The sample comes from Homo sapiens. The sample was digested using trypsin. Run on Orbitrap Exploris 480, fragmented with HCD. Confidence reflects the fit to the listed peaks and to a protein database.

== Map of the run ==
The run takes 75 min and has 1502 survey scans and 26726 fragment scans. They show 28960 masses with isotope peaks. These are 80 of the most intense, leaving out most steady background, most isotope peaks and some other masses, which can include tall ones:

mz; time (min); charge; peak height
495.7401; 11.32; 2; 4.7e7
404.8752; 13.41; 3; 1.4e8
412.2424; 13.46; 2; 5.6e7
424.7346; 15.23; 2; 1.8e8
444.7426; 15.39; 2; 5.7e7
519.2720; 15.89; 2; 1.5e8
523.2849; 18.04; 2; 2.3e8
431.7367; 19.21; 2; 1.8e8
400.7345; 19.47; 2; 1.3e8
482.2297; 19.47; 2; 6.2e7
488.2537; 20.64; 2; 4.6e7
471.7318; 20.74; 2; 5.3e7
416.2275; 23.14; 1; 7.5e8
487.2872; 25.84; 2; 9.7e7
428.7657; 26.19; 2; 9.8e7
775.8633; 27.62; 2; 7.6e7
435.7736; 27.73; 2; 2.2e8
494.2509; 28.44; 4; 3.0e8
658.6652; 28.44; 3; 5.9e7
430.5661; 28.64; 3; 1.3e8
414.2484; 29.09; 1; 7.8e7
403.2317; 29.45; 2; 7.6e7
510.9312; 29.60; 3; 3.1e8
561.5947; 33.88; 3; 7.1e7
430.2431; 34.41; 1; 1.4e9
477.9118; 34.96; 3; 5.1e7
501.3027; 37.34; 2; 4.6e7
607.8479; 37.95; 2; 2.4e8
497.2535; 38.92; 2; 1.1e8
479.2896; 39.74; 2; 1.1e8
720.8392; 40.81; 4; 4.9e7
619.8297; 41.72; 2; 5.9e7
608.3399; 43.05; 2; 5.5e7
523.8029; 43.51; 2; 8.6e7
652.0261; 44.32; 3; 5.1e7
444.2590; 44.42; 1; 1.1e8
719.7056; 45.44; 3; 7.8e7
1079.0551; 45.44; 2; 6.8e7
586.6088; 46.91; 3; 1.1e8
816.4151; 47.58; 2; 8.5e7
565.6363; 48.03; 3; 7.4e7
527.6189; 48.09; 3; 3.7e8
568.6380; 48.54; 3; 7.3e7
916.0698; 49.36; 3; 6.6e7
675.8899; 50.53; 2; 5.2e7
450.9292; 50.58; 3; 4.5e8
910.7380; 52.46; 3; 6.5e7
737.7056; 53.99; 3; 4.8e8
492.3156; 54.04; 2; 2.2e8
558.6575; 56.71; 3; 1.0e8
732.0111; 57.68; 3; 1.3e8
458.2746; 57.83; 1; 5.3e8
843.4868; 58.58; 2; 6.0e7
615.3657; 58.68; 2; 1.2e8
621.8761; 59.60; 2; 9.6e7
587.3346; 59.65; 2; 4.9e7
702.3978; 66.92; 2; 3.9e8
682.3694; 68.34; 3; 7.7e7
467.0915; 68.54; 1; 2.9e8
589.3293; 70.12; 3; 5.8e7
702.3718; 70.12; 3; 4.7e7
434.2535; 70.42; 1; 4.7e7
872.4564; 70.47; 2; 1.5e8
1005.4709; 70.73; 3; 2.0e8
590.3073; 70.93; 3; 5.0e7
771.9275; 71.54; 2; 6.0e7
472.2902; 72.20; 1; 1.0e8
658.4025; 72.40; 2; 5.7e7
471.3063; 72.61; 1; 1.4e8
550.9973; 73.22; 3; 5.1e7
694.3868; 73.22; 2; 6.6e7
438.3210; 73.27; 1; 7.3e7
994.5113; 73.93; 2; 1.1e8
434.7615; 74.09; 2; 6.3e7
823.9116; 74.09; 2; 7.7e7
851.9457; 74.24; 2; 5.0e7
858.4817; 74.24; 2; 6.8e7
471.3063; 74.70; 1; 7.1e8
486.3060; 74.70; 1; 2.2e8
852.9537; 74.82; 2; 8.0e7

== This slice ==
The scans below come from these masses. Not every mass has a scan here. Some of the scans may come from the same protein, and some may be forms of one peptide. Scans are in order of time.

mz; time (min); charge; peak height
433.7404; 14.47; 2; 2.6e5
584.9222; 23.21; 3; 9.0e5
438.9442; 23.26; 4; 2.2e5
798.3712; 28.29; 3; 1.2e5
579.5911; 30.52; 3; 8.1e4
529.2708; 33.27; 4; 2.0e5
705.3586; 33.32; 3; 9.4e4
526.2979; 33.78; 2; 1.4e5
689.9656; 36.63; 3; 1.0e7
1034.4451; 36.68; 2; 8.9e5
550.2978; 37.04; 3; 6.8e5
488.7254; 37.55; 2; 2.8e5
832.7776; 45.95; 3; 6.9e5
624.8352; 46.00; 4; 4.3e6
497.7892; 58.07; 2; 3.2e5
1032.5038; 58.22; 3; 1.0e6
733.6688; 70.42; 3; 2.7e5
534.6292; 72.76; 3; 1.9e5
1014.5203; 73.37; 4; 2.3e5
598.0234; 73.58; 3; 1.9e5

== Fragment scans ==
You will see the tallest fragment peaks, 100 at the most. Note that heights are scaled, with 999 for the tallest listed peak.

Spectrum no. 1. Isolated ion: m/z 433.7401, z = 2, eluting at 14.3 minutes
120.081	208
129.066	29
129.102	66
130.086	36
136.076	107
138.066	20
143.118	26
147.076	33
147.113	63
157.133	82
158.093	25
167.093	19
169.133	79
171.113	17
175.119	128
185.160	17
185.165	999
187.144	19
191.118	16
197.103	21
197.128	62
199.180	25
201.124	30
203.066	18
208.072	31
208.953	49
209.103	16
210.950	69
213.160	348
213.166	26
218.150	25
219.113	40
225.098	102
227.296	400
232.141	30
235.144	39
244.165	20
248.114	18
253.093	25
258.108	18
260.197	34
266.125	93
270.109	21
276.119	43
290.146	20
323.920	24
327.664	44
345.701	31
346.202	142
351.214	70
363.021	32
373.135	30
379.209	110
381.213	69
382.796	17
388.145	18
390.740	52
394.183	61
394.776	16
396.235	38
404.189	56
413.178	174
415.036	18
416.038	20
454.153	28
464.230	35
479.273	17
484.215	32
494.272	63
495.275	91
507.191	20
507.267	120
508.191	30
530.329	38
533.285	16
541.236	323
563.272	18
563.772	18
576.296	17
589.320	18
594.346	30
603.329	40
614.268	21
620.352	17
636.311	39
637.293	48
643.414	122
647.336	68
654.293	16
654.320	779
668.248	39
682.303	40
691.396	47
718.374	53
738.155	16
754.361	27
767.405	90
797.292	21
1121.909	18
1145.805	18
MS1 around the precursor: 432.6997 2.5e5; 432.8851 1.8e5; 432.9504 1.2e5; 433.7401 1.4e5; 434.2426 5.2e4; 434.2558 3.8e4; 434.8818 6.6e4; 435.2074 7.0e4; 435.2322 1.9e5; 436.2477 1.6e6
Identified fragments: 276.119: y2, 413.178: y3, 484.215: y4, 541.236: y5, 654.320: y6, 327.664: y6++, 767.405: y7, 213.160: b2, 258.108: y2-H2O, 636.311: y6-H2O, 637.293: y6-NH3, 185.165: a2, 129.066: internal GA, 143.118: internal LG-CO, 171.113: internal LG, 209.103: internal AH, 266.125: internal HQ, 379.209: internal LGAH, 394.183: internal GAHQ
Assignment: VILGAHQE
P(correct): 0.99

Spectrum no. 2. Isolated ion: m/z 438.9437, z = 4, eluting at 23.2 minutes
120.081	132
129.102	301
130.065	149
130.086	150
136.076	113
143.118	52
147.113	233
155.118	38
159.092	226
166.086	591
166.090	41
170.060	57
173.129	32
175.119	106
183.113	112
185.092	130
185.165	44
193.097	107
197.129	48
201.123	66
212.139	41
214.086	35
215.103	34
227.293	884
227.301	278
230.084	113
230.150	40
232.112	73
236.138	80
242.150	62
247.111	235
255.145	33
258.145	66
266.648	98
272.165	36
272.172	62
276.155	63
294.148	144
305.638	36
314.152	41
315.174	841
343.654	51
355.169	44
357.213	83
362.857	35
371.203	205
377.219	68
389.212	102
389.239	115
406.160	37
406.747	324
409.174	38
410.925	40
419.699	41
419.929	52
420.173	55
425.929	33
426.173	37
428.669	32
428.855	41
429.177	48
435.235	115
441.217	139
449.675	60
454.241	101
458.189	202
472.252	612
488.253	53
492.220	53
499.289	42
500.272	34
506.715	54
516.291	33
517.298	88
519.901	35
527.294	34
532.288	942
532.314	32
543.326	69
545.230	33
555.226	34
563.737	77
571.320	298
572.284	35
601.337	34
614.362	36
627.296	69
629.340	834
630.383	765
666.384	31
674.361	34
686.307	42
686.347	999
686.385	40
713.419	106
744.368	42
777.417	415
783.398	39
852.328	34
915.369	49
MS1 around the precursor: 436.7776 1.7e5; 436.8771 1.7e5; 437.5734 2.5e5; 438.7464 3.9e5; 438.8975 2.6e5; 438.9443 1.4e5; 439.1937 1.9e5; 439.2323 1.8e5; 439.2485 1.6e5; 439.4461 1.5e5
Identified fragments: 147.113: y1, 294.148: y2, 441.217: y3, 627.296: y4, 314.152: y4++, 419.699: y6++, 915.369: b8, 458.189: b8++, 506.715: b9++, 563.737: b10++, 129.102: y1-H2O, 130.086: y1-NH3, 230.150: y2-CH4SO, 377.219: y3-CH4SO, 305.638: y4-NH3++, 449.675: b8-NH3++, 555.226: b10-NH3++, 120.081: Imm-F, 136.076: Imm-Y, 159.092: Imm-W
Assignment: NDGHYRGDPNWFM(ox)K
P(correct): 0.90
Further peaks fit a co-eluting peptide: RVDTVDPPYPR (3+, m/z 438.90): 175.119: y1, 272.172: y2, 371.203: b3, 435.235: y3, 472.252: b4, 532.288: y4, 571.320: b5, 629.340: y5, 686.347: b6, 744.368: y6, 783.398: b7

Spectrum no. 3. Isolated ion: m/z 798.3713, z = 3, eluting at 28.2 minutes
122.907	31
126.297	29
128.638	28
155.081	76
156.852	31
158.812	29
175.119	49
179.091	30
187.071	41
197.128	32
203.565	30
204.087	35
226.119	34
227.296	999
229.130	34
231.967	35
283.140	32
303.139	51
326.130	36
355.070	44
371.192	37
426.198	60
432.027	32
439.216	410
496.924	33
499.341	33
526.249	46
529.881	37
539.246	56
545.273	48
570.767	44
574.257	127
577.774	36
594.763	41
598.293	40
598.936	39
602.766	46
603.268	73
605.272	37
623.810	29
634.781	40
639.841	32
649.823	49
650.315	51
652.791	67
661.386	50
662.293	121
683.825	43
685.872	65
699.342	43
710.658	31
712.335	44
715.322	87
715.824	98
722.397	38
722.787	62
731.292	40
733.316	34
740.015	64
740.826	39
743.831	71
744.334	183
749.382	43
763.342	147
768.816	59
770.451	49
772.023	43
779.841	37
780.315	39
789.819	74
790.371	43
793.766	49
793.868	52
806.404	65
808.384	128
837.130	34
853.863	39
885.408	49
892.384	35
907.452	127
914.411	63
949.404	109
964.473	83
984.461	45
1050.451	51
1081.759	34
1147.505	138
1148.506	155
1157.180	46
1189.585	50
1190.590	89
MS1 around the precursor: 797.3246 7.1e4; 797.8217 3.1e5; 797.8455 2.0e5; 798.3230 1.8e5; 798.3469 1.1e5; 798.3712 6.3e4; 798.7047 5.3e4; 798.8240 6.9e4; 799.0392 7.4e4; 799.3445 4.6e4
Identified fragments: 175.119: y1, 605.272: y5, 303.139: y5++, 662.293: y6, 763.342: y7, 892.384: y8, 949.404: y9, 1050.451: y10, 1147.505: y11, 574.257: y11++, 602.766: y12++, 715.322: y14++, 743.831: y15++, 984.461: y20++, 426.198: b5, 539.246: b6, 808.384: b9, 907.452: b10, 964.473: b11, 1189.585: b13, 598.293: y6-CH4SO, 699.342: y7-CH4SO, 885.408: y9-CH4SO, 570.767: y12-CH4SO++, 790.371: b9-H2O, 283.140: internal GPQ, 715.824: y14++ isotope, 1148.506: y11 isotope
Assignment: TGPP(ox)GP(ox)P(ox)GVVGPQGPTGETGPM(ox)GER
P(correct): 0.60
Close rivals: TGPP(ox)GP(ox)P(ox)GVVGPQGPTGETGP(ox)MGER (0.10)
The doubt is over which residue is modified.

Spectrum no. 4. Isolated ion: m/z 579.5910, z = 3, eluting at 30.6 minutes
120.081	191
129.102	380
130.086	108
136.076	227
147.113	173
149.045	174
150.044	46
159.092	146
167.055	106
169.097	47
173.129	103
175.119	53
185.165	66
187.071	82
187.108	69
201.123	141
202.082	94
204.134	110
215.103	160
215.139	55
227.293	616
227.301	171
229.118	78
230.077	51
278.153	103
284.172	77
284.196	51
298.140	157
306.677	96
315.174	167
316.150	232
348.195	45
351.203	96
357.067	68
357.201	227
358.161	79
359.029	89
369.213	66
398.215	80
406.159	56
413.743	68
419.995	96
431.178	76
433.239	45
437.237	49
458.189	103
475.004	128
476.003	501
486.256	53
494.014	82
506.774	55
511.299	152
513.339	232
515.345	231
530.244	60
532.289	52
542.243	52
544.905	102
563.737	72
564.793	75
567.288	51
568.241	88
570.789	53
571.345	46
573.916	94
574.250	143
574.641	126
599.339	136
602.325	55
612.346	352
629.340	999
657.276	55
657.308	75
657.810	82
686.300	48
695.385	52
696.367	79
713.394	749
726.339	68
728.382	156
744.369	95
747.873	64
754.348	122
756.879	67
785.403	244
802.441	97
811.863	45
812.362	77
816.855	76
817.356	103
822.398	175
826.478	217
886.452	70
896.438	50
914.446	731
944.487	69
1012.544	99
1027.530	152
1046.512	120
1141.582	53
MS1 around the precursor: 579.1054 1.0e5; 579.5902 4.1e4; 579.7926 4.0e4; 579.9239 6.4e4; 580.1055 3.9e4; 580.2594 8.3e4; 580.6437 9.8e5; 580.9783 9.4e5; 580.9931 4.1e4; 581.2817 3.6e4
Compared with scan 2, this peptide measures about 15.99 Da lighter. Shared peaks include that scan's b8++, b10++ and y1. Moved by the same mass: scan 2's y2 to 278.153.
Identified fragments: 147.113: y1, 278.153: y2, 822.398: y6, 657.308: y10++, 754.348: y12++, 811.863: y13++, 230.077: b2, 458.189: b8++, 563.737: b10++, 129.102: y1-H2O, 130.086: y1-NH3, 202.082: a2, 573.916: prec-NH3+++, 120.081: Imm-F, 136.076: Imm-Y, 159.092: Imm-W, 574.250: prec-NH3+++ isotope, 657.810: y10++ isotope, 812.362: y13++ isotope
Assignment: NDGHYRGDPNWFMK
P(correct): 0.90
Further peaks fit a co-eluting peptide: VDTVDPPYPR (2+, m/z 579.79): 175.119: y1, 215.103: b2, 316.150: b3, 530.244: b5, 532.289: y4, 629.340: y5, 744.369: y6, 944.487: y8

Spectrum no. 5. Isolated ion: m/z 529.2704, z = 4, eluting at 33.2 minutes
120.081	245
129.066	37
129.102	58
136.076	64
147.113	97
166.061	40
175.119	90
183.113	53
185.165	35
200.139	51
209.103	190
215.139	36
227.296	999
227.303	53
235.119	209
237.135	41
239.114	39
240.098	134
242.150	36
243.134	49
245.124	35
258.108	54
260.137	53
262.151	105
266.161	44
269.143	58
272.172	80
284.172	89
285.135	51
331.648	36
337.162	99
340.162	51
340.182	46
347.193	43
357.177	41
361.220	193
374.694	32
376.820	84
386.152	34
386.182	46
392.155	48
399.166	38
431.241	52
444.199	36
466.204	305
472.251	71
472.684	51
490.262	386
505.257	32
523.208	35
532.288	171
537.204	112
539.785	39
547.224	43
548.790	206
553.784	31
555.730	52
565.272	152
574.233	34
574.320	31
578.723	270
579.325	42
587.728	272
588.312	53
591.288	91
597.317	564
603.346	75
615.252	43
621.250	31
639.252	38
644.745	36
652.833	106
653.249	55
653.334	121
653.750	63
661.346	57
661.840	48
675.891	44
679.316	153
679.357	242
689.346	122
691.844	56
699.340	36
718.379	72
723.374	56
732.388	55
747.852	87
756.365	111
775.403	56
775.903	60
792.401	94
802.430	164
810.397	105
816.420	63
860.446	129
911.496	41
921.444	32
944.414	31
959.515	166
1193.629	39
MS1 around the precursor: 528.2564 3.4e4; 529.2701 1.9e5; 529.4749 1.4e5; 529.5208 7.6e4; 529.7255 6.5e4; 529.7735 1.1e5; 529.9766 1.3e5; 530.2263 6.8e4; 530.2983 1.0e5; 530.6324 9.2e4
Identified fragments: 175.119: y1, 262.151: y2, 361.220: y3, 490.262: y4, 603.346: y5, 732.388: y6, 860.446: y7, 959.515: y8, 548.790: y9++, 1193.629: y10, 597.317: y10++, 661.840: y11++, 718.379: y12++, 775.403: y13++, 209.103: b2, 337.162: b3, 466.204: b4, 565.272: b5, 679.316: b6, 340.162: b6++, 792.401: b7, 921.444: b8, 691.844: b12++, 756.365: b13++, 245.124: y2-NH3, 472.251: y4-H2O, 539.785: y9-H2O++, 588.312: y10-H2O++, 652.833: y11-H2O++, 816.420: y14-NH3++, 331.648: b6-NH3++, 747.852: b13-NH3++, 215.139: internal LE-CO, 235.119: internal PH, 237.135: internal HV, 240.098: internal QE-H2O, 243.134: internal LE, 258.108: internal QE, 357.177: internal QEV, 591.288: internal PHVQE, 653.334: y11-H2O++ isotope, 775.903: y13++ isotope
Assignment: AHQEVNLEPHVQEIEVSR
P(correct): 0.99

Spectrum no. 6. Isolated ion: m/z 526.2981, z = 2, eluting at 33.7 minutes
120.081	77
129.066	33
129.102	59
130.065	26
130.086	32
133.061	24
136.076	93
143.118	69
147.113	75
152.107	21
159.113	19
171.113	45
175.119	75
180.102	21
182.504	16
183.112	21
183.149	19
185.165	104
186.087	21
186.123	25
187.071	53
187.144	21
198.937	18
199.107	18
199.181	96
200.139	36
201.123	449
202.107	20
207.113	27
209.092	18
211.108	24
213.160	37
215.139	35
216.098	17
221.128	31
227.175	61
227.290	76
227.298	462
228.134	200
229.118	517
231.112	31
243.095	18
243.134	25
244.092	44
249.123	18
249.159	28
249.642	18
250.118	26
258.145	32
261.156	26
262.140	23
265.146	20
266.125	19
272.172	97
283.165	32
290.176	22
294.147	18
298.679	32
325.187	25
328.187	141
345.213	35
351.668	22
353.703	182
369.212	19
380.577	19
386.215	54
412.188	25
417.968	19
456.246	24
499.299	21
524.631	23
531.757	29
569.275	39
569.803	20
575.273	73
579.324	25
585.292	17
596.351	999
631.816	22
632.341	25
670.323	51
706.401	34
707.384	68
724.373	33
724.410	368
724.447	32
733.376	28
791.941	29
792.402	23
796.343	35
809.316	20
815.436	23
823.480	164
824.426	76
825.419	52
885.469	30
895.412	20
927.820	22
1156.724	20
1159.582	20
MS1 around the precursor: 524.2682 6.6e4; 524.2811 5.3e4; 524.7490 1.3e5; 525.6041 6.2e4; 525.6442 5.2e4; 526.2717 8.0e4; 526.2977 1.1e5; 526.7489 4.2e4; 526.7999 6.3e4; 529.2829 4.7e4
Identified fragments: 175.119: y1, 272.172: y2, 386.215: y3, 499.299: y4, 596.351: y5, 298.679: y5++, 724.410: y6, 823.480: y7, 229.118: b2, 328.187: b3, 456.246: b4, 579.324: y5-NH3, 707.384: y6-NH3, 211.108: b2-H2O, 201.123: a2, 185.165: internal LV-CO, 200.139: internal VQ-CO, 213.160: internal LV, 228.134: internal VQ, 325.187: internal VQP
Assignment: DLVQPINPR
P(correct): 0.99

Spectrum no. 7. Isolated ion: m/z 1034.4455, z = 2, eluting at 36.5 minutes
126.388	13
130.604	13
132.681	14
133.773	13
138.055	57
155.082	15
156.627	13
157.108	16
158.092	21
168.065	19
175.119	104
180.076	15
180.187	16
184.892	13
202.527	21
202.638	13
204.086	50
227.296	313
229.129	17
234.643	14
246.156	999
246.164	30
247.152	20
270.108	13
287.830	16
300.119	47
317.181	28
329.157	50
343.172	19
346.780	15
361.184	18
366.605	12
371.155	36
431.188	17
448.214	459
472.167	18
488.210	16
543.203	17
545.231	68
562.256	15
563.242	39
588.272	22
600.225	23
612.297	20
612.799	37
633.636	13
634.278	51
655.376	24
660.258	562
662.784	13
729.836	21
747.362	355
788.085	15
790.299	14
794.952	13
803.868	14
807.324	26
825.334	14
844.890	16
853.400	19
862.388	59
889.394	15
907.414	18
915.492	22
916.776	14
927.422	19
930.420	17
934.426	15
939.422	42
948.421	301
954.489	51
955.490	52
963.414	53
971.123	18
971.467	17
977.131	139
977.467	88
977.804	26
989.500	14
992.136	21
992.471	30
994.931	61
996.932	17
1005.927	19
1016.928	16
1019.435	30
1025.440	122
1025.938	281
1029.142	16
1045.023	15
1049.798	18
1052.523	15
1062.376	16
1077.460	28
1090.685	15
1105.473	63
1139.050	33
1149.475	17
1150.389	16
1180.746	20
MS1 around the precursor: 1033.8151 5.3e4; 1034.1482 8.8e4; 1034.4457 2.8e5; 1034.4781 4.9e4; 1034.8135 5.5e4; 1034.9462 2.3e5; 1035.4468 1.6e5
Identified fragments: 175.119: y1, 246.156: y2, 361.184: y3, 448.214: y4, 563.242: y5, 634.278: y6, 747.362: y7, 862.388: y8, 1105.473: y10, 948.421: y17++, 1005.927: y18++, 329.157: b3, 545.231: b5, 660.258: b6, 807.324: b7, 963.414: b9, 1077.460: b10, 157.108: y1-H2O, 158.092: y1-NH3, 229.129: y2-NH3, 343.172: y3-H2O, 431.188: y4-NH3, 939.422: y17-H2O++, 996.932: y18-H2O++, 790.299: b7-NH3, 1025.440: prec-H2O++, 1025.938: prec-NH3++, 488.210: internal DRSE
Assignment: GDRSEDFGVNEDLADSDAR
P(correct): 0.99

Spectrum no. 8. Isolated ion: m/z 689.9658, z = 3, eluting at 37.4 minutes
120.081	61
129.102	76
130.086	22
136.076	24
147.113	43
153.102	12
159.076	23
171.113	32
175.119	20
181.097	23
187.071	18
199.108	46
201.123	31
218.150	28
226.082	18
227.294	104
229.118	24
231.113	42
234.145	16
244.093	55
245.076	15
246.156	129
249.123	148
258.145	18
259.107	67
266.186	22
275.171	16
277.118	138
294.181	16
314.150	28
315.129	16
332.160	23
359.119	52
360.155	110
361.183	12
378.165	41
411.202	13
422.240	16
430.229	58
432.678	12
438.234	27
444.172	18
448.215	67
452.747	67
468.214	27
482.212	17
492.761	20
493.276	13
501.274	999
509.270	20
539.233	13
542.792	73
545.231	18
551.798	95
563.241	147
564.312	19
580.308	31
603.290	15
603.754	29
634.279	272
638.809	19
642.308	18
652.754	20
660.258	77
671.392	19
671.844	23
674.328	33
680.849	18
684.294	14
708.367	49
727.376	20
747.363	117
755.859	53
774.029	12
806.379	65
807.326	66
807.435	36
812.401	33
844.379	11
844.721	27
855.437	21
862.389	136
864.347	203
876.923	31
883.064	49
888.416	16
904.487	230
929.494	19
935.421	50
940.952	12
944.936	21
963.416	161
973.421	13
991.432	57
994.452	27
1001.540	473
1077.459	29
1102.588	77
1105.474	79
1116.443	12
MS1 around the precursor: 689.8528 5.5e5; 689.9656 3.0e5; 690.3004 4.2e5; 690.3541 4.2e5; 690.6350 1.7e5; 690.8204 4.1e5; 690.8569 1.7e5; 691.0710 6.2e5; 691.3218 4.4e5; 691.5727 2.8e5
Same neutral mass as scan 7, at another charge. Shared peaks include scan 7's y2, y3, y4, y5, y6, y7, y8 and y10.
Identified fragments: 175.119: y1, 246.156: y2, 361.183: y3, 181.097: y3++, 448.215: y4, 563.241: y5, 634.279: y6, 747.363: y7, 862.389: y8, 991.432: y9, 1105.474: y10, 545.231: b5, 660.258: b6, 807.326: b7, 864.347: b8, 432.678: b8++, 963.416: b9, 482.212: b9++, 1077.459: b10, 539.233: b10++, 603.754: b11++, 844.379: y8-H2O, 973.421: y9-H2O, 652.754: b12-NH3++, 935.421: a9, 684.294: prec-NH3+++, 359.119: internal NED, 120.081: Imm-F
Assignment: GDRSEDFGVNEDLADSDAR
P(correct): 0.99
Further peaks fit a co-eluting peptide: EFTPPVQAAYQK (2+, m/z 689.85): 147.113: y1, 275.171: y2, 277.118: b2, 378.165: b3, 438.234: y3, 509.270: y4, 580.308: y5, 708.367: y6, 807.435: y7, 904.487: y8, 1001.540: y9, 1102.588: y10

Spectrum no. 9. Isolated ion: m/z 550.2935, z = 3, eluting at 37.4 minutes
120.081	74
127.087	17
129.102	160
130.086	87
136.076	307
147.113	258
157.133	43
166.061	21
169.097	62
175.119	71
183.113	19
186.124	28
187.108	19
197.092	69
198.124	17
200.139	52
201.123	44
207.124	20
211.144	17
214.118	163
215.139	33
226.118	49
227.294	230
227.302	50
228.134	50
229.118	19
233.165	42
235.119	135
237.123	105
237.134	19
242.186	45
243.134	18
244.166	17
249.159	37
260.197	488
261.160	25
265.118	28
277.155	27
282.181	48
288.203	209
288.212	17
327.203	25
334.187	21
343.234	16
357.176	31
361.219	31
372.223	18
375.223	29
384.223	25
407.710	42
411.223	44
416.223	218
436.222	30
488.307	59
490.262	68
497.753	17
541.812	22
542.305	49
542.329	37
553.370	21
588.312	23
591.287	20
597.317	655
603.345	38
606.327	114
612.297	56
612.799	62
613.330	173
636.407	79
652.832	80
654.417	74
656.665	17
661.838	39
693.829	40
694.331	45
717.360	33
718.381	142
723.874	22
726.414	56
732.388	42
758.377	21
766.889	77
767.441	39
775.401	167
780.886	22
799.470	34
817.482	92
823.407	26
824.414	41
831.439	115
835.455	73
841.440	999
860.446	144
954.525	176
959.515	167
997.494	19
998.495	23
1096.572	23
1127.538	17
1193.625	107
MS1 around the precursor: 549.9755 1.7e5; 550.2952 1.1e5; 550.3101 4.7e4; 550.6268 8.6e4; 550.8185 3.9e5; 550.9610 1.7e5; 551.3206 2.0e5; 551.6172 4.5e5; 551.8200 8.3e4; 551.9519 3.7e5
Compared with scan 5, the neutral mass is about 465.19 Da lighter. Shared peaks include scan 5's y6, y7, y8, y10, y10++, y11++, y12++ and y13++. Moved by the same mass: scan 5's b6 to 214.118 (b2 here), b7 to 327.203 (b3 here).
Identified fragments: 175.119: y1, 361.219: y3, 490.262: y4, 603.345: y5, 732.388: y6, 860.446: y7, 959.515: y8, 1096.572: y9, 1193.625: y10, 597.317: y10++, 661.838: y11++, 718.381: y12++, 775.401: y13++, 214.118: b2, 327.203: b3, 237.123: y4-NH3++, 588.312: y10-H2O++, 652.832: y11-H2O++, 766.889: y13-NH3++, 197.092: b2-NH3, 186.124: a2, 334.187: internal PHV, 357.176: internal NLE, 591.287: internal PHVQE
Assignment: VNLEPHVQEIEVSR
P(correct): 0.99

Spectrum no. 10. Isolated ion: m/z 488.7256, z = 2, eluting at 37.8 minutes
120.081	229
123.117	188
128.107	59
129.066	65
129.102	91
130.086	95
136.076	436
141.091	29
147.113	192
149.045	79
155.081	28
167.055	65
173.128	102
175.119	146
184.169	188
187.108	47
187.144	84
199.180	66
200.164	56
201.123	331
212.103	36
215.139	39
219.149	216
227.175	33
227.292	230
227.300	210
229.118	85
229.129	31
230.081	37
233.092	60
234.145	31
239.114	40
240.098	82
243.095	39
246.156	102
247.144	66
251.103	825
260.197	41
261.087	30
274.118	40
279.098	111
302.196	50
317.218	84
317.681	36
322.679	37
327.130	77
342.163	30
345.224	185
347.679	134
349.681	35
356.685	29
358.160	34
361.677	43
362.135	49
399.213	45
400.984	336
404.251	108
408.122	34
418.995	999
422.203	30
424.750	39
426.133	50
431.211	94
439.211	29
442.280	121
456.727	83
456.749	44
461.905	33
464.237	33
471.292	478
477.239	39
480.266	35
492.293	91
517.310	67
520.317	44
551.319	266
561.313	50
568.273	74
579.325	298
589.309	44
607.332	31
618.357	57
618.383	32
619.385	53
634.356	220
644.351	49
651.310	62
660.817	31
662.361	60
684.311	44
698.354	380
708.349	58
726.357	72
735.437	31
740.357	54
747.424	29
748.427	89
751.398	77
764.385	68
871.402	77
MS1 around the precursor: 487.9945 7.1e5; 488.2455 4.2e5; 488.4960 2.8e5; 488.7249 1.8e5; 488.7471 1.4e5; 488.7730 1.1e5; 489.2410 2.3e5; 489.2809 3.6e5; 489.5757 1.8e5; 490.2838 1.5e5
Identified fragments: 147.113: y1, 260.197: y2, 317.218: y3, 404.251: y4, 551.319: y5, 698.354: y6, 349.681: y6++, 431.211: y7++, 279.098: b2, 426.133: b3, 129.102: y1-H2O, 130.086: y1-NH3, 634.356: y6-CH4SO, 317.681: y6-CH4SO++, 399.213: y7-CH4SO++, 422.203: y7-H2O++, 261.087: b2-H2O, 362.135: b3-CH4SO, 408.122: b3-H2O, 251.103: a2, 456.727: prec-CH4SO++, 120.081: Imm-F, 136.076: Imm-Y
Assignment: DYM(ox)FSGLK
P(correct): 0.99

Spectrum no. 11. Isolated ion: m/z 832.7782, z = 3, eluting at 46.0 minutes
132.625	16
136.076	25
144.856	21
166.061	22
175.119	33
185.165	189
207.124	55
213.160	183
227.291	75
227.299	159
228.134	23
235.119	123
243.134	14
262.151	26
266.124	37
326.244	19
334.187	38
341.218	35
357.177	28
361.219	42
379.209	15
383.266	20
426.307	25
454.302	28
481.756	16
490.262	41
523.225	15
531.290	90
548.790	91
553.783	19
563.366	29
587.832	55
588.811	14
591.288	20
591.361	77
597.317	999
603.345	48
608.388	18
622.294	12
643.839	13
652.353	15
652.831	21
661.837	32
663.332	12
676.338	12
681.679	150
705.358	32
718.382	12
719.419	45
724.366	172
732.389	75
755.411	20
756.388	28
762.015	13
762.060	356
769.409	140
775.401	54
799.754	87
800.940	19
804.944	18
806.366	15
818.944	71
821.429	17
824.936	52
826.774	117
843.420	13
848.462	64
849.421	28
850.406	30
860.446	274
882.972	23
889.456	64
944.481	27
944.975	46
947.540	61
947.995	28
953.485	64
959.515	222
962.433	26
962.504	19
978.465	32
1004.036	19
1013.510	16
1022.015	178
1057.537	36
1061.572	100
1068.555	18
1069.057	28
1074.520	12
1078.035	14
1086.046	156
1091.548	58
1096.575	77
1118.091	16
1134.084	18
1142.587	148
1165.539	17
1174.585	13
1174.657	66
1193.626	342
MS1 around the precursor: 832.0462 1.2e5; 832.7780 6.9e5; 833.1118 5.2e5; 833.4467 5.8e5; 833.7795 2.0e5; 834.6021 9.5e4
Compared with scan 5, this peptide measures about 382.26 Da heavier. Shared peaks include scan 5's y7, y8, y9++, y10, y10++, y11++, y12++ and y13++. Shifted by that mass, divided by the ion's charge: scan 5's b2 to 591.361 (b6 here), b3 to 719.419 (b7 here), b4 to 848.462 (b8 here), b6 to 1061.572 (b10 here), b6++ to 531.290 (b10++ here).
Identified fragments: 175.119: y1, 262.151: y2, 361.219: y3, 490.262: y4, 603.345: y5, 732.389: y6, 860.446: y7, 959.515: y8, 1096.575: y9, 548.790: y9++, 1193.626: y10, 597.317: y10++, 661.837: y11++, 718.382: y12++, 775.401: y13++, 824.936: y14++, 889.456: y15++, 953.485: y16++, 1022.015: y17++, 1057.537: y18++, 1086.046: y19++, 724.366: y19+++, 1142.587: y20++, 762.060: y20+++, 799.754: y21+++, 213.160: b2, 326.244: b3, 383.266: b4, 454.302: b5, 591.361: b6, 719.419: b7, 848.462: b8, 1061.572: b10, 531.290: b10++, 1174.657: b11, 587.832: b11++, 652.353: b12++, 769.409: b14++, 818.944: b15++, 882.972: b16++, 1004.036: b18++, 1068.555: b19++, 1118.091: b20++, 843.420: y7-NH3, 652.831: y11-H2O++, 944.481: y16-H2O++, 944.975: y16-NH3++, 1013.510: y17-NH3++, 1134.084: y20-NH3++, 643.839: b12-NH3++, 185.165: a2, 426.307: a5, 563.366: a6, 826.774: prec-H2O+++, 207.124: internal PH-CO, 228.134: internal NL, 235.119: internal PH, 243.134: internal LE, 266.124: internal HQ, 334.187: internal PHV, 357.177: internal QEV, 379.209: internal LGAH, 591.288: internal PHVQE, 1069.057: b19++ isotope
Assignment: VILGAHQEVNLEPHVQEIEVSR
P(correct): 0.99

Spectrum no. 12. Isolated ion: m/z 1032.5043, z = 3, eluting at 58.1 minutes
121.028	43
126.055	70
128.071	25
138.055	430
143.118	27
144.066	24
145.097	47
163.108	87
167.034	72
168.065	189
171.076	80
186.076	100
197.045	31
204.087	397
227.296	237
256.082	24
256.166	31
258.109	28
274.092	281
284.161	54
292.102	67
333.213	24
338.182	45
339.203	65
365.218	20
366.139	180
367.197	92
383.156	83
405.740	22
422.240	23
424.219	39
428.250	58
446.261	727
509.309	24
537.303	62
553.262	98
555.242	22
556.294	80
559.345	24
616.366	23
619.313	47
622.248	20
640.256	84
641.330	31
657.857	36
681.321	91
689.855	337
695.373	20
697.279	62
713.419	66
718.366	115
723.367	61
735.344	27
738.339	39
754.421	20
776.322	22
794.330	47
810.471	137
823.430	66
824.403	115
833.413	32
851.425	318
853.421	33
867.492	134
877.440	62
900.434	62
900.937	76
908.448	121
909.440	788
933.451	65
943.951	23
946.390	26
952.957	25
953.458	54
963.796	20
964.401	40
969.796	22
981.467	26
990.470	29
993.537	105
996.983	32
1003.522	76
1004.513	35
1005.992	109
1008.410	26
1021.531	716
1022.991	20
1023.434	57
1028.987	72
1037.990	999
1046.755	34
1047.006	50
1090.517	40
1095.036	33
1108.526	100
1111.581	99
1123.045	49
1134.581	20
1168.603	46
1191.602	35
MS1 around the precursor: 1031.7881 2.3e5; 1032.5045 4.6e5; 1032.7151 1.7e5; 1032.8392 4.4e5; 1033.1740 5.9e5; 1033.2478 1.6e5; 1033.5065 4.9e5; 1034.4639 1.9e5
Identified fragments: -
Assignment: none found

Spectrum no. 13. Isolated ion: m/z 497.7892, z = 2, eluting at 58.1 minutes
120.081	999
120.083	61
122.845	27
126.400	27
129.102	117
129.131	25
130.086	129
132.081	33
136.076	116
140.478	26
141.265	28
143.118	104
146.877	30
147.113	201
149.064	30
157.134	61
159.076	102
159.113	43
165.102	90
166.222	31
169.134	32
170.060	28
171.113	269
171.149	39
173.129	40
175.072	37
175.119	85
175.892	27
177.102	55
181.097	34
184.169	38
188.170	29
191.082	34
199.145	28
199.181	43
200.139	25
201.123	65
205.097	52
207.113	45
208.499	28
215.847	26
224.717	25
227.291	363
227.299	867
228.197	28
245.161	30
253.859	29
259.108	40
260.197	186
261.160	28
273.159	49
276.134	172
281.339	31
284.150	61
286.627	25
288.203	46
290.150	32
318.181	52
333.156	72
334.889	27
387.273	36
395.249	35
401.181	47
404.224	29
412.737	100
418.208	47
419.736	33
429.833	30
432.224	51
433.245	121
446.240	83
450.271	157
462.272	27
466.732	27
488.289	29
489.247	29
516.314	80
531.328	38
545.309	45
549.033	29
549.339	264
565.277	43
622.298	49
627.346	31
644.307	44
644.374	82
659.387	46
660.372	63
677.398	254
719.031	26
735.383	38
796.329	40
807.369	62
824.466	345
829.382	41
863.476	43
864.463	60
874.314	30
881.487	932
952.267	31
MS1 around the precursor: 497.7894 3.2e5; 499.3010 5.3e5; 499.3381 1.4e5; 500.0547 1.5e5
Identified fragments: 147.113: y1, 260.197: y2, 450.271: y3, 549.339: y4, 677.398: y5, 824.466: y6, 412.737: y6++, 881.487: y7, 171.113: b2, 318.181: b3, 446.240: b4, 545.309: b5, 735.383: b6, 129.102: y1-H2O, 130.086: y1-NH3, 433.245: y3-NH3, 531.328: y4-H2O, 660.372: y5-NH3, 404.224: y6-NH3++, 864.463: y7-NH3, 143.118: a2, 177.102: internal GF-CO, 205.097: internal GF, 276.134: internal FQ, 290.150: internal VW(kyn), 333.156: internal GFQ, 418.208: internal QVW(kyn), 432.224: internal GFQV, 565.277: internal FQVW(kyn), 120.081: Imm-F
Assignment: LGFQVW(kyn)LK
P(correct): 0.90

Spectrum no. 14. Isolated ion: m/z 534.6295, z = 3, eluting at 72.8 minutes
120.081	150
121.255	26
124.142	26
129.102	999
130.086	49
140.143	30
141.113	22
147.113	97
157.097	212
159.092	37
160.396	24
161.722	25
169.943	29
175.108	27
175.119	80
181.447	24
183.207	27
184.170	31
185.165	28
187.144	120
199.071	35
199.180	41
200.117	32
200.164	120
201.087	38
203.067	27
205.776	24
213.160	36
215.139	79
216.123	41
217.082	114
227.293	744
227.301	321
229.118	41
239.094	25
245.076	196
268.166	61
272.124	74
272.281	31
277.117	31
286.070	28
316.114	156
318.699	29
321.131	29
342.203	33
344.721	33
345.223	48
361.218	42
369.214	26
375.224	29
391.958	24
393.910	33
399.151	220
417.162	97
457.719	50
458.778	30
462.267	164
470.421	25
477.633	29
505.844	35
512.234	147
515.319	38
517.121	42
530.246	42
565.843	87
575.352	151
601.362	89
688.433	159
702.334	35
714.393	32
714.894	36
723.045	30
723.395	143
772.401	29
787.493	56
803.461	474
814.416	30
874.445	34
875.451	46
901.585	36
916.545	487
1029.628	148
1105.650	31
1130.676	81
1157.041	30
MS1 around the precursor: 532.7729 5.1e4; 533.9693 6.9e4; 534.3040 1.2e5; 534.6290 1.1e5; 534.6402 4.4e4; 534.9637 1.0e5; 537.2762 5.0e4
Identified fragments: 175.119: y1, 361.218: y2, 462.267: y3, 575.352: y4, 688.433: y5, 344.721: y5++, 803.461: y6, 916.545: y7, 458.778: y7++, 1029.628: y8, 515.319: y8++, 1130.676: y9, 565.843: y9++, 601.362: y10++, 723.395: y12++, 157.097: b2, 272.124: b3, 129.102: a2, 187.144: internal TI-CO, 201.087: internal EA, 215.139: internal TI, 217.082: internal DE-CO, 229.118: internal ID, 245.076: internal DE, 316.114: internal DEA, 342.203: internal IID, 417.162: internal DEAT
Assignment: GVDEATIIDILTK(cm)R
P(correct): 0.75

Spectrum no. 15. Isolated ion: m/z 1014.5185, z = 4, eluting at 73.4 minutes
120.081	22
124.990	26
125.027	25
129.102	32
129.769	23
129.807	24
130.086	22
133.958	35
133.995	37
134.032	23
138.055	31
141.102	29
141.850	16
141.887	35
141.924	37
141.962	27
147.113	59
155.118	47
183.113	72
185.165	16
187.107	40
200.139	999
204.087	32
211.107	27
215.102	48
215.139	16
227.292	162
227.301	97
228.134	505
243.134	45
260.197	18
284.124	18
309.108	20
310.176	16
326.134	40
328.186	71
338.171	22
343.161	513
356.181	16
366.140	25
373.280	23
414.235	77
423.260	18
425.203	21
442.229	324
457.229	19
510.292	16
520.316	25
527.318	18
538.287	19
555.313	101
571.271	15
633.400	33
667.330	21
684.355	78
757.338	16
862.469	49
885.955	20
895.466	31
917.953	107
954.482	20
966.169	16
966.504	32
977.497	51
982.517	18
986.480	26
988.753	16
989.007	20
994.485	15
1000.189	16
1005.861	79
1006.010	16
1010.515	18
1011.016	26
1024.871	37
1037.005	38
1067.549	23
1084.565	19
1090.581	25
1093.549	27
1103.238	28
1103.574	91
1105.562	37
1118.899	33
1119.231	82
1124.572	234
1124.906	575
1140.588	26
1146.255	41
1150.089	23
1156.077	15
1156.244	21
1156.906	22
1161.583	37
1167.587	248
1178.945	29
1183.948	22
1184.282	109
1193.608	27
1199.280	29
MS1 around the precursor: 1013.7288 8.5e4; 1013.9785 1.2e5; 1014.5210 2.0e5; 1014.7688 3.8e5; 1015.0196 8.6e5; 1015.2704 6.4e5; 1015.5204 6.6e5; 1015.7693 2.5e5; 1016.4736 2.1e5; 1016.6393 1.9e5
Identified fragments: 147.113: y1, 260.197: y2, 373.280: y3, 520.316: y4, 633.400: y5, 862.469: y7, 977.497: y8, 1090.581: y9, 917.953: y16++, 986.480: y17++, 1037.005: y18++, 1093.549: y19++, 1150.089: y20++, 1067.549: y28+++, 1105.562: y29+++, 1124.572: y30+++, 1167.587: y31+++, 228.134: b2, 343.161: b3, 442.229: b4, 555.313: b5, 684.355: b6, 129.102: y1-H2O, 130.086: y1-NH3, 885.955: y16-CH4SO++, 954.482: y17-CH4SO++, 211.107: b2-NH3, 326.134: b3-NH3, 425.203: b4-NH3, 538.287: b5-NH3, 667.330: b6-NH3, 200.139: a2, 414.235: a4, 527.318: a5, 187.107: internal DV-CO, 215.102: internal DV, 215.139: internal IT, 243.134: internal LE, 328.186: internal IDV, 457.229: internal DVLE, 120.081: Imm-F, 1124.906: y30+++ isotope
Assignment: NIDVLEGNEQFINAAKIITHPNFNGNTLDNDIM(ox)LIK
P(correct): 0.99

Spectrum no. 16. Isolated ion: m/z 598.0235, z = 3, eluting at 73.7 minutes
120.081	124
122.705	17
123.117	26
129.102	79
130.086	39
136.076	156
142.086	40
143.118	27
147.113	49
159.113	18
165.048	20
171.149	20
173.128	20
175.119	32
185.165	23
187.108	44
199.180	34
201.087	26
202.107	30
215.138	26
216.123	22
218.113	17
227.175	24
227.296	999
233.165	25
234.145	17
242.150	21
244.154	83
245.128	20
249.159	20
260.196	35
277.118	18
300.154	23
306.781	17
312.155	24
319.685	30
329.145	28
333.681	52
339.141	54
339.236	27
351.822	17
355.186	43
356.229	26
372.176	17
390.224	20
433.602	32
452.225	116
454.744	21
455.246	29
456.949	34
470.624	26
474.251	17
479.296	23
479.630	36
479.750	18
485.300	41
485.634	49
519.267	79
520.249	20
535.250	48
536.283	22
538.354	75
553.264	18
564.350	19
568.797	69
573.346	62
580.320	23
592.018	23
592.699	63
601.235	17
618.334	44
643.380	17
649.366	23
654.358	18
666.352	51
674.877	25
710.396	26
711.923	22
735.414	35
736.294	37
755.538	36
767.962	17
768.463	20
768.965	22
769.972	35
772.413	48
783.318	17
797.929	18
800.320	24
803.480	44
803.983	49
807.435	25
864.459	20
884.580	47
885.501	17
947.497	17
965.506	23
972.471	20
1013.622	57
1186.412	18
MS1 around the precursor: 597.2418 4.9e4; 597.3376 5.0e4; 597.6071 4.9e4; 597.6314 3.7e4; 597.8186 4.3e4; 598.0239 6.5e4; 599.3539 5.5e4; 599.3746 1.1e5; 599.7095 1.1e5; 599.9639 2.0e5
Identified fragments: 147.113: y1, 260.196: y2, 755.538: y7, 884.580: y8, 1013.622: y9, 767.962: y14++, 803.480: y15++, 666.352: b6, 333.681: b6++, 390.224: b7++, 454.744: b8++, 519.267: b9++, 568.797: b10++, 618.334: b11++, 674.877: b12++, 710.396: b13++, 129.102: y1-H2O, 130.086: y1-NH3, 455.246: b4-NH3, 159.113: a1, 592.018: prec-H2O+++, 768.463: y14++ isotope, 768.965: y14++ 2nd isotope, 803.983: y15++ isotope
Assignment: K(cm)ALTGHLEEVVLALLK
P(correct): 0.75

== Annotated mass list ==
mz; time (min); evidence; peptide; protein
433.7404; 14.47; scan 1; VILGAHQE; PLG (or a close relative)
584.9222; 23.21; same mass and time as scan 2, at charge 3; NDGHYRGDPNWFM(ox)K; TAGLN
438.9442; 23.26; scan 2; NDGHYRGDPNWFM(ox)K; TAGLN
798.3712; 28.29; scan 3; TGPP(ox)GP(ox)P(ox)GVVGPQGPTGETGPM(ox)GER (uncertain); COL5A1, if the peptide is right
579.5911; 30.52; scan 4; NDGHYRGDPNWFMK; TAGLN
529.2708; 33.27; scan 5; AHQEVNLEPHVQEIEVSR; PLG
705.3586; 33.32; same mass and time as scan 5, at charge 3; AHQEVNLEPHVQEIEVSR; PLG
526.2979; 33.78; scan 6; DLVQPINPR; GAS6
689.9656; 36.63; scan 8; GDRSEDFGVNEDLADSDAR; ANXA1
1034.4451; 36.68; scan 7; GDRSEDFGVNEDLADSDAR; ANXA1
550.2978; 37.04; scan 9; VNLEPHVQEIEVSR; PLG
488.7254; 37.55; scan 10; DYM(ox)FSGLK; RP2
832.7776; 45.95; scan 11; VILGAHQEVNLEPHVQEIEVSR; PLG
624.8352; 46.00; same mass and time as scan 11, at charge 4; VILGAHQEVNLEPHVQEIEVSR; PLG
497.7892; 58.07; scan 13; LGFQVW(kyn)LK; TAGLN
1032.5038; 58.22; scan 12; not assigned; -
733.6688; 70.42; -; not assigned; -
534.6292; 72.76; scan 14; GVDEATIIDILTK(cm)R (uncertain); ANXA1, if the peptide is right
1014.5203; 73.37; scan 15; NIDVLEGNEQFINAAKIITHPNFNGNTLDNDIM(ox)LIK; Trypsin (P00761) of Sus scrofa, a contaminant
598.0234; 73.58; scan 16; K(cm)ALTGHLEEVVLALLK (uncertain); ANXA1, if the peptide is right

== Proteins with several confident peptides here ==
- Scans 1, 5, 9 and 11: 4 peptides of Plasminogen (PLG, P00747). These scans cover residues 635-656 of its 810 residues. 1 of the peptides could also come from a close relative.
- Scans 2, 4 and 13: 2 peptides of Transgelin (TAGLN, Q01995). These scans cover residues 50-57 and 141-154 of its 201 residues.